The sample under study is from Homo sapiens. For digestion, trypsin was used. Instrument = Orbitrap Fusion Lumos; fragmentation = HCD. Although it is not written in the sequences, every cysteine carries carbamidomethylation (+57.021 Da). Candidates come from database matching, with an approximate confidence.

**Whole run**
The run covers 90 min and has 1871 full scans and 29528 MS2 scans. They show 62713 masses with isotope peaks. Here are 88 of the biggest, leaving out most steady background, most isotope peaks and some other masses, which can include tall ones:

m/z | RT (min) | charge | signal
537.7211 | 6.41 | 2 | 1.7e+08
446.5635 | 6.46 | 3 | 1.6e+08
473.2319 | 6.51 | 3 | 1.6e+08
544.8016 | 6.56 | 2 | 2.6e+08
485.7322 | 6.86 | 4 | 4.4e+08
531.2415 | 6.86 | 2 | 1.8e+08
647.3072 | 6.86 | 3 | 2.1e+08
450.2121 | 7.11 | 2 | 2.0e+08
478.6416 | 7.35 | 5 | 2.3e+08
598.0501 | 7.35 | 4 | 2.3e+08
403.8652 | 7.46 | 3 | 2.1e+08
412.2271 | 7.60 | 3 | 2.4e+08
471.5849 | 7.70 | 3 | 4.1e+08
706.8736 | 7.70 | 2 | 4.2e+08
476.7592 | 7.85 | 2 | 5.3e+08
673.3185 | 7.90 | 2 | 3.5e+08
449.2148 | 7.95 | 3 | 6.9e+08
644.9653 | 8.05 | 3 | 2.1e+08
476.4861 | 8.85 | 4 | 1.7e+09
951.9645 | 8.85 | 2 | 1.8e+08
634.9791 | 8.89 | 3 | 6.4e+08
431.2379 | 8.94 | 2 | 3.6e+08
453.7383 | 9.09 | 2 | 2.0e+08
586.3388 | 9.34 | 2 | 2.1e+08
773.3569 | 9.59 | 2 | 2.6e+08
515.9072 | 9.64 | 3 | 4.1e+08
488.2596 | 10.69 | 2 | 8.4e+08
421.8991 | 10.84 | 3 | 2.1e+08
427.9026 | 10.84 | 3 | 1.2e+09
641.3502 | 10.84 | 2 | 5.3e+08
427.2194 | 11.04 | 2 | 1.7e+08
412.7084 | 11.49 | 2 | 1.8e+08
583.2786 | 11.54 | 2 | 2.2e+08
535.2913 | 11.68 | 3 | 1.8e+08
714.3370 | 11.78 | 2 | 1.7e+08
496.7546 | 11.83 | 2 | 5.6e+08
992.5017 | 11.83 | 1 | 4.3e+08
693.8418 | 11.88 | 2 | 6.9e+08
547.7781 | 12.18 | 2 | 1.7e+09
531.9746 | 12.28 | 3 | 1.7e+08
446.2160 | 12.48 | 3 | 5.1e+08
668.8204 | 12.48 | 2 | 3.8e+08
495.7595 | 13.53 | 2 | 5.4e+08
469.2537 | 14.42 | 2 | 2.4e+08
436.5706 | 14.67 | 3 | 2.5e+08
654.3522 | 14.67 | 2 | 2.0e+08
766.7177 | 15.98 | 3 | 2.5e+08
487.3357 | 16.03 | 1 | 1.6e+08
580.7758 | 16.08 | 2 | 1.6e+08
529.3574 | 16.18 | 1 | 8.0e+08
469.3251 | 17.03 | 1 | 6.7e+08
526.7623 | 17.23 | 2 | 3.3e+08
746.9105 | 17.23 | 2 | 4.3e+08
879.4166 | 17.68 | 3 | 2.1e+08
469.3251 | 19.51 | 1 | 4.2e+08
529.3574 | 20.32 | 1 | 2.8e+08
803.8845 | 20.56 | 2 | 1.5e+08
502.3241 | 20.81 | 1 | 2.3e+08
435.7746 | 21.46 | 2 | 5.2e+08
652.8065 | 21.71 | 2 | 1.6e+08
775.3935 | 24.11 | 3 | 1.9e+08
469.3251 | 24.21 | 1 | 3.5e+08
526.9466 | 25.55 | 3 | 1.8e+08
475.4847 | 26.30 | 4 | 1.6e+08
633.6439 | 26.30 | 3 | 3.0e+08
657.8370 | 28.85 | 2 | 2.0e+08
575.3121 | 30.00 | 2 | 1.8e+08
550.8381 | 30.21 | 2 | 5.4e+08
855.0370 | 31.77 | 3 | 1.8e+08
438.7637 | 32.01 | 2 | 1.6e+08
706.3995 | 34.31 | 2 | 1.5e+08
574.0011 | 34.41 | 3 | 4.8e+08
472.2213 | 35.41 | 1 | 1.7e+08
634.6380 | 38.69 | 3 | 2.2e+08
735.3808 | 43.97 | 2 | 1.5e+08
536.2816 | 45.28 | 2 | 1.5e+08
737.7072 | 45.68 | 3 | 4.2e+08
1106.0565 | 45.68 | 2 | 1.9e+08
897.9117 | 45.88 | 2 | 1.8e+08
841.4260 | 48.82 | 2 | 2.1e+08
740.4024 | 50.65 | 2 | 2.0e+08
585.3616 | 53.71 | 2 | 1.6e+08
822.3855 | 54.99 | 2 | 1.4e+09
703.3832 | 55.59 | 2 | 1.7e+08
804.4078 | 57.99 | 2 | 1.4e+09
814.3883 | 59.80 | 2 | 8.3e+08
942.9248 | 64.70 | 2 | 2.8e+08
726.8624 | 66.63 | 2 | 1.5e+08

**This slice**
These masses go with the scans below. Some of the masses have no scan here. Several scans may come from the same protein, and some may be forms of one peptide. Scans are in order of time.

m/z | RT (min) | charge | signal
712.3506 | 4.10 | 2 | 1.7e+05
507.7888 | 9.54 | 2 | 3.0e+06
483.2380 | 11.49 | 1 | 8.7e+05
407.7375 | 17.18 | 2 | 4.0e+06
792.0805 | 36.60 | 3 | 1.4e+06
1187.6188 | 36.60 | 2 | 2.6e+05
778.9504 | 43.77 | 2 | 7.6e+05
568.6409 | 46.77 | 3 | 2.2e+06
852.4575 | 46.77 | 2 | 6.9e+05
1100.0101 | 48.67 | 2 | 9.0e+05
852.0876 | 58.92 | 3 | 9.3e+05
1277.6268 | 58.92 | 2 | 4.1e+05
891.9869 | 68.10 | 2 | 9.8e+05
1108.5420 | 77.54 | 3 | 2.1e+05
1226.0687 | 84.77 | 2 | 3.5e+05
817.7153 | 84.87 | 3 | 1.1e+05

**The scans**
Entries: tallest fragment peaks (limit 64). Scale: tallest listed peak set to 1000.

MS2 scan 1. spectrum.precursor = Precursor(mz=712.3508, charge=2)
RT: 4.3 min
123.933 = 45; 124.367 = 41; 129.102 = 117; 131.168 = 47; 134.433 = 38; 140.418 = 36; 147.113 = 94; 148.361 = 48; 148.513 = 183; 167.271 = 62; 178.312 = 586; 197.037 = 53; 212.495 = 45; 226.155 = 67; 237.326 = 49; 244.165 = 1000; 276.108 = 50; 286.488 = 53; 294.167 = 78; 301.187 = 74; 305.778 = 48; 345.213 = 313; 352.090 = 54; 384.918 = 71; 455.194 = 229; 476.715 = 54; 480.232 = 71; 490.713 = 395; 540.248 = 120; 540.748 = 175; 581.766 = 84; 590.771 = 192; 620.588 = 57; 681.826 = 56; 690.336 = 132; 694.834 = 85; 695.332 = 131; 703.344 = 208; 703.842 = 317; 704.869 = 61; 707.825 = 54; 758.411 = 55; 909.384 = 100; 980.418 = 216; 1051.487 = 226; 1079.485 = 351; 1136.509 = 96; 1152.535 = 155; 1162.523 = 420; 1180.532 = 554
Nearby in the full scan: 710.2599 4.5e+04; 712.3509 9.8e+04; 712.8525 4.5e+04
Candidate peptides: {"HRGEGENEAVTPK": 0.99}
From: Reticulon-1 (RTN1, Q16799)
Ion assignments: {"244.165": "y2", "1180.532": "b11", "1162.523": "b11-H2O", "490.713": "b9(2+)", "1079.485": "b10", "703.842": "p-NH3(2+)", "345.213": "y3", "455.194": "b8(2+)", "1051.487": "a10", "980.418": "b9", "703.344": "p-H2O(2+)", "590.771": "b11(2+)", "1152.535": "a11", "540.248": "b10(2+)", "129.102": "y1-H2O", "909.384": "b8", "147.113": "y1", "581.766": "b11-H2O(2+)", "294.167": "b2", "480.232": "b4", "226.155": "y2-H2O", "758.411": "y7"}

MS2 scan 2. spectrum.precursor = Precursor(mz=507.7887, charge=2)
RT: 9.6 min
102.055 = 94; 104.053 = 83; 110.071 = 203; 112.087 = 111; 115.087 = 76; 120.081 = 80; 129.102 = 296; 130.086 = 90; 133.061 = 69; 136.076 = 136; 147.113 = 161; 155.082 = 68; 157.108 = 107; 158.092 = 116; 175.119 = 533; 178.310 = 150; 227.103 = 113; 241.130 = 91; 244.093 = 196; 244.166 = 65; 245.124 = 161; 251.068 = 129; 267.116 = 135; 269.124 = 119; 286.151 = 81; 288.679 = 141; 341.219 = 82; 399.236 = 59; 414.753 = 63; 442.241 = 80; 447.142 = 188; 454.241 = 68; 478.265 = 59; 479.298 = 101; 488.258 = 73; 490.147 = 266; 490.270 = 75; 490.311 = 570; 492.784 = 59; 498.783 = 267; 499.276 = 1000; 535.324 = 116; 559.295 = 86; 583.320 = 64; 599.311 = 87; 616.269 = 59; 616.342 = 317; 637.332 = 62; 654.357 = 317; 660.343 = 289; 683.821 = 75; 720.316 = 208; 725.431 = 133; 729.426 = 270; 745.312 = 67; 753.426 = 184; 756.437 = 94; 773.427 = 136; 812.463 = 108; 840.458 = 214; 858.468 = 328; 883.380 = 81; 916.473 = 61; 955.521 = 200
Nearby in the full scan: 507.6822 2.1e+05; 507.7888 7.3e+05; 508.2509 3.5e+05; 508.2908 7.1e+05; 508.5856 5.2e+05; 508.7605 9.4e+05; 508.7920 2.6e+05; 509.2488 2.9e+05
Candidate peptides: {"RELPSAVSR": 0.99}
From: Dynamin-1-like protein (DNM1L, O00429)
Ion assignments: {"499.276": "p-NH3(2+)", "175.119": "y1", "858.468": "y8", "654.357": "b6", "616.342": "y6", "729.426": "y7", "498.783": "p-H2O(2+)", "840.458": "b8", "753.426": "b7", "245.124": "y2-NH3", "725.431": "a7", "269.124": "b2-NH3", "158.092": "y1-NH3", "112.087": "imm(R-NH3)", "812.463": "a8", "157.108": "y1-H2O", "102.055": "imm(E)", "599.311": "y6-NH3", "286.151": "b2", "583.320": "b5", "637.332": "b6-NH3", "399.236": "b3"}

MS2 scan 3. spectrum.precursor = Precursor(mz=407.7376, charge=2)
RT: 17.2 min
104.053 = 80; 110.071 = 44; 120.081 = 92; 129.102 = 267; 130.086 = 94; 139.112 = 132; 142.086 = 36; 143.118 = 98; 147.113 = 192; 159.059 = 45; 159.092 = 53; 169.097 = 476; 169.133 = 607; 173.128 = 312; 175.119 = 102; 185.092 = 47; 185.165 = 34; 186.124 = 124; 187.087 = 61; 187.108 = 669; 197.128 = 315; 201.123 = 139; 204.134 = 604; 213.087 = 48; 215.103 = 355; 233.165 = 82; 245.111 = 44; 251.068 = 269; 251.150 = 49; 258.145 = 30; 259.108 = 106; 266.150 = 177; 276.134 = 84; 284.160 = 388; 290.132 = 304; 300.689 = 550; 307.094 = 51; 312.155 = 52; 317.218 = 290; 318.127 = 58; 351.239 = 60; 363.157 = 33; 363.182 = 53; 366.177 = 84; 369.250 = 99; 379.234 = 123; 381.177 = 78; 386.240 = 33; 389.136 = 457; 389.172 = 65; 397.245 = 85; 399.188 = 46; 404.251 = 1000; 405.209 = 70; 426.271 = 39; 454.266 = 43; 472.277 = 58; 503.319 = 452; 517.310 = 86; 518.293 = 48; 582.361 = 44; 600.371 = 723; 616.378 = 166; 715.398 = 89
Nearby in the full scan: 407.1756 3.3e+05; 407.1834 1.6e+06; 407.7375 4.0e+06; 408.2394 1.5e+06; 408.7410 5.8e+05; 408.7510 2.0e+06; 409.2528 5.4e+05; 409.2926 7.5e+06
Candidate peptides: {"VDPVSLGK": 0.99}
From: G protein-regulated inducer of neurite outgrowth 1 (GPRIN1, Q7Z2K8)
Ion assignments: {"404.251": "y4", "600.371": "y6", "187.108": "a2", "169.133": "PV-CO internal", "204.134": "y2", "300.689": "y6(2+)", "503.319": "y5", "284.160": "a3", "215.103": "b2", "197.128": "PV internal", "173.128": "SL-CO internal", "317.218": "y3", "129.102": "y1-H2O", "147.113": "y1", "201.123": "SL internal", "186.124": "y2-H2O", "130.086": "y1-NH3", "715.398": "y7", "397.245": "PVSL internal", "312.155": "b3", "213.087": "DP internal", "185.092": "DP-CO internal", "399.188": "DPVS internal", "582.361": "y6-H2O", "454.266": "PVSLG internal", "386.240": "y4-H2O", "258.145": "SLG internal"}

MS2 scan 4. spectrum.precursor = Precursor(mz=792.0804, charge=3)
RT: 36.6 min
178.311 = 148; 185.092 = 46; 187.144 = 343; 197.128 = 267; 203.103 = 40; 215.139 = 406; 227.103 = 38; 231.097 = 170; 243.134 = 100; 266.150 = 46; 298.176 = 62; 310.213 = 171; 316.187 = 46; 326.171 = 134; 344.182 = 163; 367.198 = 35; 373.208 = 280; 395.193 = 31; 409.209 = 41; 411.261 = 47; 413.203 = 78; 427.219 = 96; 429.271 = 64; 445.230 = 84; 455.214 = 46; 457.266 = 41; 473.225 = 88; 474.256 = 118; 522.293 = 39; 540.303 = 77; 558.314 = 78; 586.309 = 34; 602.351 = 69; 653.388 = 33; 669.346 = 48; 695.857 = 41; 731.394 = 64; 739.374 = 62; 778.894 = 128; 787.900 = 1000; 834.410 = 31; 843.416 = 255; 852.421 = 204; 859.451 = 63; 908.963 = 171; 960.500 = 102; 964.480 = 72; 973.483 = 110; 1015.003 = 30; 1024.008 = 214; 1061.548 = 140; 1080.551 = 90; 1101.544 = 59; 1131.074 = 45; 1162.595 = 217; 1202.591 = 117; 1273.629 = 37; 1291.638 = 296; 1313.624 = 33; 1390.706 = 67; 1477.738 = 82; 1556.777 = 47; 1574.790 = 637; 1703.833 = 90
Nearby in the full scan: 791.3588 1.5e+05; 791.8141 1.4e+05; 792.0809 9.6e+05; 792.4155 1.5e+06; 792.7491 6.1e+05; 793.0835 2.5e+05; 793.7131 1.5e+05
Candidate peptides: {"ITLTEIEPSVETTTQEKTPEK": 0.99}
From: Reticulon-1 (RTN1, Q16799)
Ion assignments: {"787.900": "y14(2+)", "1574.790": "y14", "215.139": "b2", "187.144": "a2", "1291.638": "y11", "373.208": "y3", "197.128": "b2-H2O", "843.416": "y15-H2O(2+)", "1162.595": "y10", "1024.008": "y18(2+)", "852.421": "y15(2+)", "310.213": "b3-H2O", "908.963": "y16(2+)", "231.097": "TE internal", "344.182": "LTE internal", "1061.548": "y9", "326.171": "LTE-H2O internal", "778.894": "y14-H2O(2+)", "474.256": "y4", "973.483": "y17(2+)", "960.500": "y8", "243.134": "EI internal", "427.219": "IEPS internal", "1080.551": "y19(2+)", "1703.833": "y15", "473.225": "TEIE internal", "445.230": "TLTE internal", "1477.738": "y13", "413.203": "EPSV internal", "558.314": "b5", "540.303": "b5-H2O", "964.480": "y17-H2O(2+)", "602.351": "y5", "1390.706": "y12", "731.394": "y6", "429.271": "b4", "859.451": "y7", "739.374": "y13(2+)", "298.176": "TLT-H2O internal", "411.261": "b4-H2O", "1556.777": "y14-H2O", "316.187": "TLT internal", "185.092": "PS internal", "1131.074": "y20(2+)", "457.266": "LTEI internal", "695.857": "y12(2+)", "203.103": "TT internal", "227.103": "EP internal", "1273.629": "y11-H2O", "653.388": "b6-H2O", "1015.003": "y18-H2O(2+)"}

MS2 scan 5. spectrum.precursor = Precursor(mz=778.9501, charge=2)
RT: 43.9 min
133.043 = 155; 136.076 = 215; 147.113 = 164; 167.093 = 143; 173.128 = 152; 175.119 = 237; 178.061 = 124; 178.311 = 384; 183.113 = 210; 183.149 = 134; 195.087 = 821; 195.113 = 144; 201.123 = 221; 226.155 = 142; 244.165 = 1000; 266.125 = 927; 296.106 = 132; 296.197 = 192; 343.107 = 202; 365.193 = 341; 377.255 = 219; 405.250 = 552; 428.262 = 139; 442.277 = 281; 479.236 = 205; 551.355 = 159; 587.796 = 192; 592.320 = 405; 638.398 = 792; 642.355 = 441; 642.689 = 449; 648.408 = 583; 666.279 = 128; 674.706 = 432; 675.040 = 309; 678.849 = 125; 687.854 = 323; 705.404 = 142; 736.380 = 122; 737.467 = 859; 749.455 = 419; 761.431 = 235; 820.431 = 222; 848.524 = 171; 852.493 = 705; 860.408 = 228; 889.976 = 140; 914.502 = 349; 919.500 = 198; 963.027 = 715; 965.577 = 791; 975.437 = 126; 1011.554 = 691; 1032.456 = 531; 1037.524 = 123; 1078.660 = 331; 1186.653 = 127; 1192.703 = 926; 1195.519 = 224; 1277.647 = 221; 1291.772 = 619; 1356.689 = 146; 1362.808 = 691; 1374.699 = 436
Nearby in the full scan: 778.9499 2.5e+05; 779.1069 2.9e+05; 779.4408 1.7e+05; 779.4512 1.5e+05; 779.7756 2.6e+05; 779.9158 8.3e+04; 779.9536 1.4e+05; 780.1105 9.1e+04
Candidate peptides: {"GHAVNLLDVPVPVAR": 0.99}
From: Dynamin-1-like protein (DNM1L, O00429)
Ion assignments: {"266.125": "b3", "1192.703": "y11", "737.467": "y7", "195.087": "b2", "638.398": "y6", "965.577": "y9", "852.493": "y8", "1362.808": "y13", "1291.772": "y12", "592.320": "b6", "365.193": "b4", "1078.660": "y10", "442.277": "y4", "175.119": "y1", "820.431": "b8", "479.236": "b5", "919.500": "b9", "296.197": "VPV internal", "167.093": "a2", "705.404": "b7"}

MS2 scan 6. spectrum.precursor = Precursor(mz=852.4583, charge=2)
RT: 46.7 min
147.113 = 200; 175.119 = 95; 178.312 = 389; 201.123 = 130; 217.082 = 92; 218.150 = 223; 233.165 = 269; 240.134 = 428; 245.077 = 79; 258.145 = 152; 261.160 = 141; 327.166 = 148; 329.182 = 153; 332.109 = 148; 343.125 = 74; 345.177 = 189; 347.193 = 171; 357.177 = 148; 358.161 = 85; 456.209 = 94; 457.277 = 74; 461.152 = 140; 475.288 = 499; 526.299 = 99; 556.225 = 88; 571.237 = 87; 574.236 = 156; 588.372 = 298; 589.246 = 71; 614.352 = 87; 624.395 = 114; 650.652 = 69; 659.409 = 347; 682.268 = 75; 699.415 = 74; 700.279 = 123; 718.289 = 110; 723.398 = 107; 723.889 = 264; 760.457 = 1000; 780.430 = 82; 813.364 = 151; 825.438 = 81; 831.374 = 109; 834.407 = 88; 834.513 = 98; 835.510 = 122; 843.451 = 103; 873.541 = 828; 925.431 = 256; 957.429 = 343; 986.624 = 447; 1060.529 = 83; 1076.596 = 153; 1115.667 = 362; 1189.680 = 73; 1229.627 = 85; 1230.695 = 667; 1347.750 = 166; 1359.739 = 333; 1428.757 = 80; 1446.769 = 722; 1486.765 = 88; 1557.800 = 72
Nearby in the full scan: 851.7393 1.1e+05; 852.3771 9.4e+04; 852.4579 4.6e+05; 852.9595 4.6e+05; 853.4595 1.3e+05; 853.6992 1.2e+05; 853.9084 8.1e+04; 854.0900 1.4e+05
Candidate peptides: {"GSISEDELITAIKEAK": 0.99}
From: Reticulon-1 (RTN1, Q16799)
Ion assignments: {"760.457": "y7", "873.541": "y8", "1446.769": "y13", "1230.695": "y11", "475.288": "y4", "986.624": "y9", "240.134": "b3-H2O", "1115.667": "y10", "659.409": "y6", "1359.739": "y12", "588.372": "y5", "723.889": "y13(2+)", "218.150": "y2", "147.113": "y1", "345.177": "b4", "347.193": "y3", "329.182": "y3-H2O", "258.145": "b3", "813.364": "b8-H2O", "327.166": "b4-H2O", "332.109": "SED internal", "461.152": "SEDE internal", "201.123": "y2-NH3", "700.279": "b7-H2O", "718.289": "b7", "831.374": "b8", "843.451": "p-H2O(2+)", "456.209": "b5-H2O", "217.082": "SE internal", "1486.765": "b14", "571.237": "b6-H2O", "358.161": "DEL internal", "1229.627": "b12", "780.430": "y14(2+)", "1428.757": "y13-H2O", "245.077": "ED internal", "457.277": "y4-H2O", "1557.800": "b15", "589.246": "b6"}

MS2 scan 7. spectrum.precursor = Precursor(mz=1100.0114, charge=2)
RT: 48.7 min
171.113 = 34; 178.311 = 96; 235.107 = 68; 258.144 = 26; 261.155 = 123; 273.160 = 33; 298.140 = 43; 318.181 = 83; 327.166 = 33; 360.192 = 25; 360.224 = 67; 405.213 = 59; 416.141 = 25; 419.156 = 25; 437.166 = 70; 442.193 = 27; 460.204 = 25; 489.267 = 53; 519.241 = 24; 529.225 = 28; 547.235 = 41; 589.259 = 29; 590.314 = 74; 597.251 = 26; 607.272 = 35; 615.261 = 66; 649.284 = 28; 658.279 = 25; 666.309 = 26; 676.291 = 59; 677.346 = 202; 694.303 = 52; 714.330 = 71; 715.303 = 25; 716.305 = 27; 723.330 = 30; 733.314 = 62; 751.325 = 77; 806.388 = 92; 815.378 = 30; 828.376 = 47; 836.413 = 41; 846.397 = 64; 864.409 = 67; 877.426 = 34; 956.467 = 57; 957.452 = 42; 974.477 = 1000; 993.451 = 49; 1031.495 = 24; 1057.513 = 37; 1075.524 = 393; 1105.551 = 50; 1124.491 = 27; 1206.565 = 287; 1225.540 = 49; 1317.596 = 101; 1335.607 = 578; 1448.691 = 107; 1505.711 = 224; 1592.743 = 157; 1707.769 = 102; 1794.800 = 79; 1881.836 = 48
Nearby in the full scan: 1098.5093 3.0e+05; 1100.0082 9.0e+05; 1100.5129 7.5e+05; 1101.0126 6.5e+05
Candidate peptides: {"GLFSSDSGIEMTPAESTEVNK": 0.99}
From: Reticulon-1 (RTN1, Q16799)
Ion assignments: {"974.477": "y9", "1335.607": "y12", "1075.524": "y10", "1206.565": "y11", "1505.711": "y14", "677.346": "y6", "1592.743": "y15", "261.155": "y2", "1448.691": "y13", "1707.769": "y16", "1317.596": "y12-H2O", "806.388": "y7", "318.181": "b3", "1794.800": "y17", "751.325": "b8", "590.314": "y5", "437.166": "FSSD internal", "235.107": "FS internal", "864.409": "b9", "360.224": "y3", "615.261": "PAESTE internal", "846.397": "b9-H2O", "733.314": "b8-H2O", "405.213": "b4", "676.291": "b7-H2O", "956.467": "y9-H2O", "489.267": "y4", "694.303": "b7", "993.451": "b10", "1225.540": "b12", "1881.836": "y18", "298.140": "PAE internal", "957.452": "y9-NH3", "836.413": "a9", "1057.513": "y10-H2O", "607.272": "b6", "171.113": "b2", "877.426": "y8", "723.330": "a8", "589.259": "b6-H2O", "1124.491": "b11", "666.309": "a7", "258.144": "SGI internal"}

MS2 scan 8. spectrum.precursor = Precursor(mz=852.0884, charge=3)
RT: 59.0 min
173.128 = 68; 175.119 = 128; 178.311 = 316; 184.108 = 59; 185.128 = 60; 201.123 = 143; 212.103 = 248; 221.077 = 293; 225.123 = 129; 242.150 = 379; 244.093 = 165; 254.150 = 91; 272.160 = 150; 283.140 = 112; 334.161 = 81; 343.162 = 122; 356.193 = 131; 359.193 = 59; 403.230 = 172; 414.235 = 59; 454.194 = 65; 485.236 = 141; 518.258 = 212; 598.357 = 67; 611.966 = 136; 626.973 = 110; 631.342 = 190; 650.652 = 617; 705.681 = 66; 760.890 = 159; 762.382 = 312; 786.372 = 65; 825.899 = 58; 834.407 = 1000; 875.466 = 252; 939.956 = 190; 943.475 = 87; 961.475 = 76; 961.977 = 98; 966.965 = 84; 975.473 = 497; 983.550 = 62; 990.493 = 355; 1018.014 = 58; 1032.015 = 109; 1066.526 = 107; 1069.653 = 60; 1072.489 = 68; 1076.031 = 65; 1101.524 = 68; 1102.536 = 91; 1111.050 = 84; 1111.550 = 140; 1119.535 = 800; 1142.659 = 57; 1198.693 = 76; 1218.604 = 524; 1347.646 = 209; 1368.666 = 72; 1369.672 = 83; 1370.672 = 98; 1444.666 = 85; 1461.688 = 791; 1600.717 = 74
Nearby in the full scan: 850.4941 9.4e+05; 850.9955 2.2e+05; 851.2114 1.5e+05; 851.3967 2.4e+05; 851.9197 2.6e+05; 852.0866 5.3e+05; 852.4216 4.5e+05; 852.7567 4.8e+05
Candidate peptides: {"KVADALTNAVAHVDDM[Oxidation]PNALSALSD": 0.90}
From: Hemoglobin subunit alpha (HBA1, P69905) (or a close relative)
Ion assignments: {"834.407": "b16(2+)", "975.473": "b19(2+)", "242.150": "AVA internal", "221.077": "y2", "939.956": "b18(2+)", "760.890": "b15(2+)", "272.160": "ALS internal", "1111.550": "b22(2+) M+1", "356.193": "NAVA internal", "283.140": "PNA internal", "1032.015": "b20(2+)", "1066.526": "b21-H2O(2+)", "1102.536": "b22-NH3(2+)", "254.150": "ALS-H2O internal", "1111.050": "b22(2+)", "966.965": "b19-NH3(2+)", "334.161": "y3", "598.357": "b6", "983.550": "b10", "359.193": "SALS internal", "414.235": "b4", "825.899": "b16-NH3(2+)"}

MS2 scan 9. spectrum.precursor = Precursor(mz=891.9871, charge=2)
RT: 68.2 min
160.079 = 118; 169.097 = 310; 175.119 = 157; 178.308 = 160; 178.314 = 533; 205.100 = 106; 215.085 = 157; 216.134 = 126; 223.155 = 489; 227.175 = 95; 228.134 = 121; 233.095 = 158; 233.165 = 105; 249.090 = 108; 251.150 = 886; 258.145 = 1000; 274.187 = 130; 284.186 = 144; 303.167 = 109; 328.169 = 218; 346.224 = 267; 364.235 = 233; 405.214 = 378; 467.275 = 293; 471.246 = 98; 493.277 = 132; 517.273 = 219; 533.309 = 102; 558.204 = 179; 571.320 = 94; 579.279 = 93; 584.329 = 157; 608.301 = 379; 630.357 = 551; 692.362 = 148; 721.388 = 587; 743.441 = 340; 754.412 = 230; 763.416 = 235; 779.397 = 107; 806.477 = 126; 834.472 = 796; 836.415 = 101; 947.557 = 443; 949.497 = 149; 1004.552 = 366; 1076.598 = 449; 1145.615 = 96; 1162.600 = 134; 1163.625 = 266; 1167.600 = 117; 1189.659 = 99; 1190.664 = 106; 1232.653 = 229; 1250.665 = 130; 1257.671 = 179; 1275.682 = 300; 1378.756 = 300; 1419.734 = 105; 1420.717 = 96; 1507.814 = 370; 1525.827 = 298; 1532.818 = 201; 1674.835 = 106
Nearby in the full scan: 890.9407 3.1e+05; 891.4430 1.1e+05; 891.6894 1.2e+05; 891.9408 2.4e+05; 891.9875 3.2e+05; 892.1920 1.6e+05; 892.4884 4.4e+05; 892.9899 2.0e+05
Candidate peptides: {"HLIEDLIIESSKFPAA": 0.99}
From: Dematin (DMTN, Q08495)
Ion assignments: {"258.145": "y3", "251.150": "b2", "834.472": "b7", "721.388": "b6", "223.155": "a2", "1076.598": "b9", "947.557": "b8", "608.301": "b5", "405.214": "y4", "1507.814": "b13-H2O", "169.097": "PA internal", "1378.756": "b12", "1525.827": "b13", "346.224": "b3-H2O", "1163.625": "b10", "763.416": "b13(2+)", "364.235": "b3", "754.412": "b13-H2O(2+)", "1232.653": "b11-H2O", "1532.818": "y14", "949.497": "y9", "493.277": "b4", "1250.665": "b11", "216.134": "SK internal", "806.477": "a7", "303.167": "SSK internal", "1419.734": "y13", "533.309": "y5", "836.415": "y8", "471.246": "LIED internal", "1145.615": "b10-H2O", "227.175": "LI internal"}

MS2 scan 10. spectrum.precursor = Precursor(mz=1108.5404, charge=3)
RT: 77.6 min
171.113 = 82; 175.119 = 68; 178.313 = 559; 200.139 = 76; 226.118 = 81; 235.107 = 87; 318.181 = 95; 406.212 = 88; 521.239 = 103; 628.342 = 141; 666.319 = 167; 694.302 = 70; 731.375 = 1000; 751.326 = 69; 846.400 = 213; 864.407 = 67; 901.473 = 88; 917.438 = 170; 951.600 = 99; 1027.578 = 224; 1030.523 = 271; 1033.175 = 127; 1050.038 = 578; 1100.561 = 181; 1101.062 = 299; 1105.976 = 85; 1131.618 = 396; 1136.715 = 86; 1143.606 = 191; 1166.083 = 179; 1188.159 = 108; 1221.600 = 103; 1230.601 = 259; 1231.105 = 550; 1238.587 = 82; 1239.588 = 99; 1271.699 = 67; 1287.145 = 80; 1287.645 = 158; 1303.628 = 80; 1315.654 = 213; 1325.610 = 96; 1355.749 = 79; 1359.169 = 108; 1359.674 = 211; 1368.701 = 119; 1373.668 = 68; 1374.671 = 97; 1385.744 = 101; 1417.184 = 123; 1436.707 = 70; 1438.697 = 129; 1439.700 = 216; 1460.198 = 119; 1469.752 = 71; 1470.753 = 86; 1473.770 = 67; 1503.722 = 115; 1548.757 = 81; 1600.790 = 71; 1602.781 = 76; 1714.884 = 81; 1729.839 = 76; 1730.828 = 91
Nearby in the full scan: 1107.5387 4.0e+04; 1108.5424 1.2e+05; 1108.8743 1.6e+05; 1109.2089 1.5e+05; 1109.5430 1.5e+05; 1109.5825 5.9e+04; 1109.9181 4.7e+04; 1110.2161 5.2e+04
Relative to scan 7, the neutral mass is about 1124.59 Da heavier. The peaks in common include scan 7's b2, b3, b7, b8 and b9. Shifted by that mass: scan 7's y2 to 1385.744 (y12 here).
Candidate peptides: {"GLFSSDSGIEMTPAESTEVNKILADPLDQMK": 0.99}
From: Reticulon-1 (RTN1, Q16799)
Ion assignments: {"731.375": "y6", "1050.038": "y19(2+)", "1231.105": "y22(2+) M+1", "1101.062": "y20(2+) M+1", "1030.523": "y9", "1230.601": "y22(2+)", "846.400": "y7", "1315.654": "y24(2+)", "1359.674": "y25(2+) M+1", "1143.606": "y10", "1100.561": "y20(2+)", "1166.083": "y21(2+)", "917.438": "y8", "1287.645": "y23(2+) M+1", "1460.198": "y27(2+)", "1503.722": "y28(2+)", "1359.169": "y25(2+)", "521.239": "y4", "1221.600": "y22-H2O(2+)", "1385.744": "y12", "318.181": "b3", "901.473": "y16(2+)", "406.212": "y3", "235.107": "FS internal", "171.113": "b2", "1287.145": "y23(2+)", "694.302": "b7", "751.326": "b8", "864.407": "b9", "1271.699": "y11"}

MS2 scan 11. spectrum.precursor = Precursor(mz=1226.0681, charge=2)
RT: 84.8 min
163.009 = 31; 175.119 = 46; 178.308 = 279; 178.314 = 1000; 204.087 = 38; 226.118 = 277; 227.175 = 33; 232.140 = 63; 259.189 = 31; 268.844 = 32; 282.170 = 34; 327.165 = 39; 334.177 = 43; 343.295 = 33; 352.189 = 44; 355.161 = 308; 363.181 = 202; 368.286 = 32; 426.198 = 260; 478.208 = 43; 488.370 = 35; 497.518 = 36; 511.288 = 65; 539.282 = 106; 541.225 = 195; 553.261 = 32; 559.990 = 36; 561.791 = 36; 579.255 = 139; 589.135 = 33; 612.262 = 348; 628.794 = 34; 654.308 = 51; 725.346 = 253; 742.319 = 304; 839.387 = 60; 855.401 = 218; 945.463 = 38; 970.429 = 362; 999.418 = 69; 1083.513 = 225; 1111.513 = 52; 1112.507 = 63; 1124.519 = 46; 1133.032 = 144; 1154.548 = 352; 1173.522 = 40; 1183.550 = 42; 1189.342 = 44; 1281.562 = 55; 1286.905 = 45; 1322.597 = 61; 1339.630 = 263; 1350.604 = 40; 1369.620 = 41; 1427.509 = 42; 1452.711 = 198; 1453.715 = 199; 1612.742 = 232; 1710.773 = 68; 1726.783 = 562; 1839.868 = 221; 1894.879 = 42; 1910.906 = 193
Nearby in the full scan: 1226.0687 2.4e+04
Candidate peptides: {"ADPQEAINCLNAAIDIYTDMGR": 0.99}
From: Beta-soluble NSF attachment protein (NAPB, Q9H115)
Ion assignments: {"1726.783": "y15", "970.429": "y8", "1154.548": "y10", "612.262": "b6", "355.161": "PQE internal", "742.319": "y6", "226.118": "PQ internal", "1339.630": "y12", "426.198": "PQEA internal", "725.346": "b7", "1612.742": "y14", "1083.513": "y9", "1839.868": "y16", "855.401": "y7", "363.181": "y3", "1453.715": "y13 M+1", "1452.711": "y13", "541.225": "b5", "1910.906": "y17", "1133.032": "y20(2+)", "579.255": "y5", "539.282": "PQEAI internal", "999.418": "b9", "1112.507": "b10", "232.140": "y2", "1322.597": "y12-NH3", "839.387": "b8", "1124.519": "y20-NH3(2+)", "175.119": "y1", "478.208": "y4", "1350.604": "b13-H2O"}

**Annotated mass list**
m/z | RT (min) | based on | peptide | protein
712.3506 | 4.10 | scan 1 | HRGEGENEAVTPK | RTN1
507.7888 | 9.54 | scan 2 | RELPSAVSR | DNM1L
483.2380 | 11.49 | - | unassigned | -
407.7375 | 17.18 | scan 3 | VDPVSLGK | GPRIN1
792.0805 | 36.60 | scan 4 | ITLTEIEPSVETTTQEKTPEK | RTN1
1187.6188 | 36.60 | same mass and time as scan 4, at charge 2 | ITLTEIEPSVETTTQEKTPEK | RTN1
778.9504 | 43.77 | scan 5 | GHAVNLLDVPVPVAR | DNM1L
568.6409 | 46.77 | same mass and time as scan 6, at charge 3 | GSISEDELITAIKEAK | RTN1
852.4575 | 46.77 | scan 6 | GSISEDELITAIKEAK | RTN1
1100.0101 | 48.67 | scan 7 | GLFSSDSGIEMTPAESTEVNK | RTN1
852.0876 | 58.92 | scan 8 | KVADALTNAVAHVDDM[Oxidation]PNALSALSD | HBA1 (or a close relative)
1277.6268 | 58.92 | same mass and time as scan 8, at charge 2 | KVADALTNAVAHVDDM[Oxidation]PNALSALSD | HBA1 (or a close relative)
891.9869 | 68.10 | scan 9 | HLIEDLIIESSKFPAA | DMTN
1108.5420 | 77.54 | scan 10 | GLFSSDSGIEMTPAESTEVNKILADPLDQMK | RTN1
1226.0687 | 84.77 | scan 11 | ADPQEAINCLNAAIDIYTDMGR | NAPB
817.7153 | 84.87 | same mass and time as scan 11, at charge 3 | ADPQEAINCLNAAIDIYTDMGR | NAPB

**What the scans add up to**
- Scans 1, 4, 6, 7 and 10: 5 peptides of Reticulon-1 (RTN1, Q16799). These scans cover residues 24-36, 160-190, 283-303 and 349-364 of its 776 residues.
- Scans 2 and 5: 2 peptides of Dynamin-1-like protein (DNM1L, O00429). These scans cover residues 522-530 and 620-634 of its 736 residues.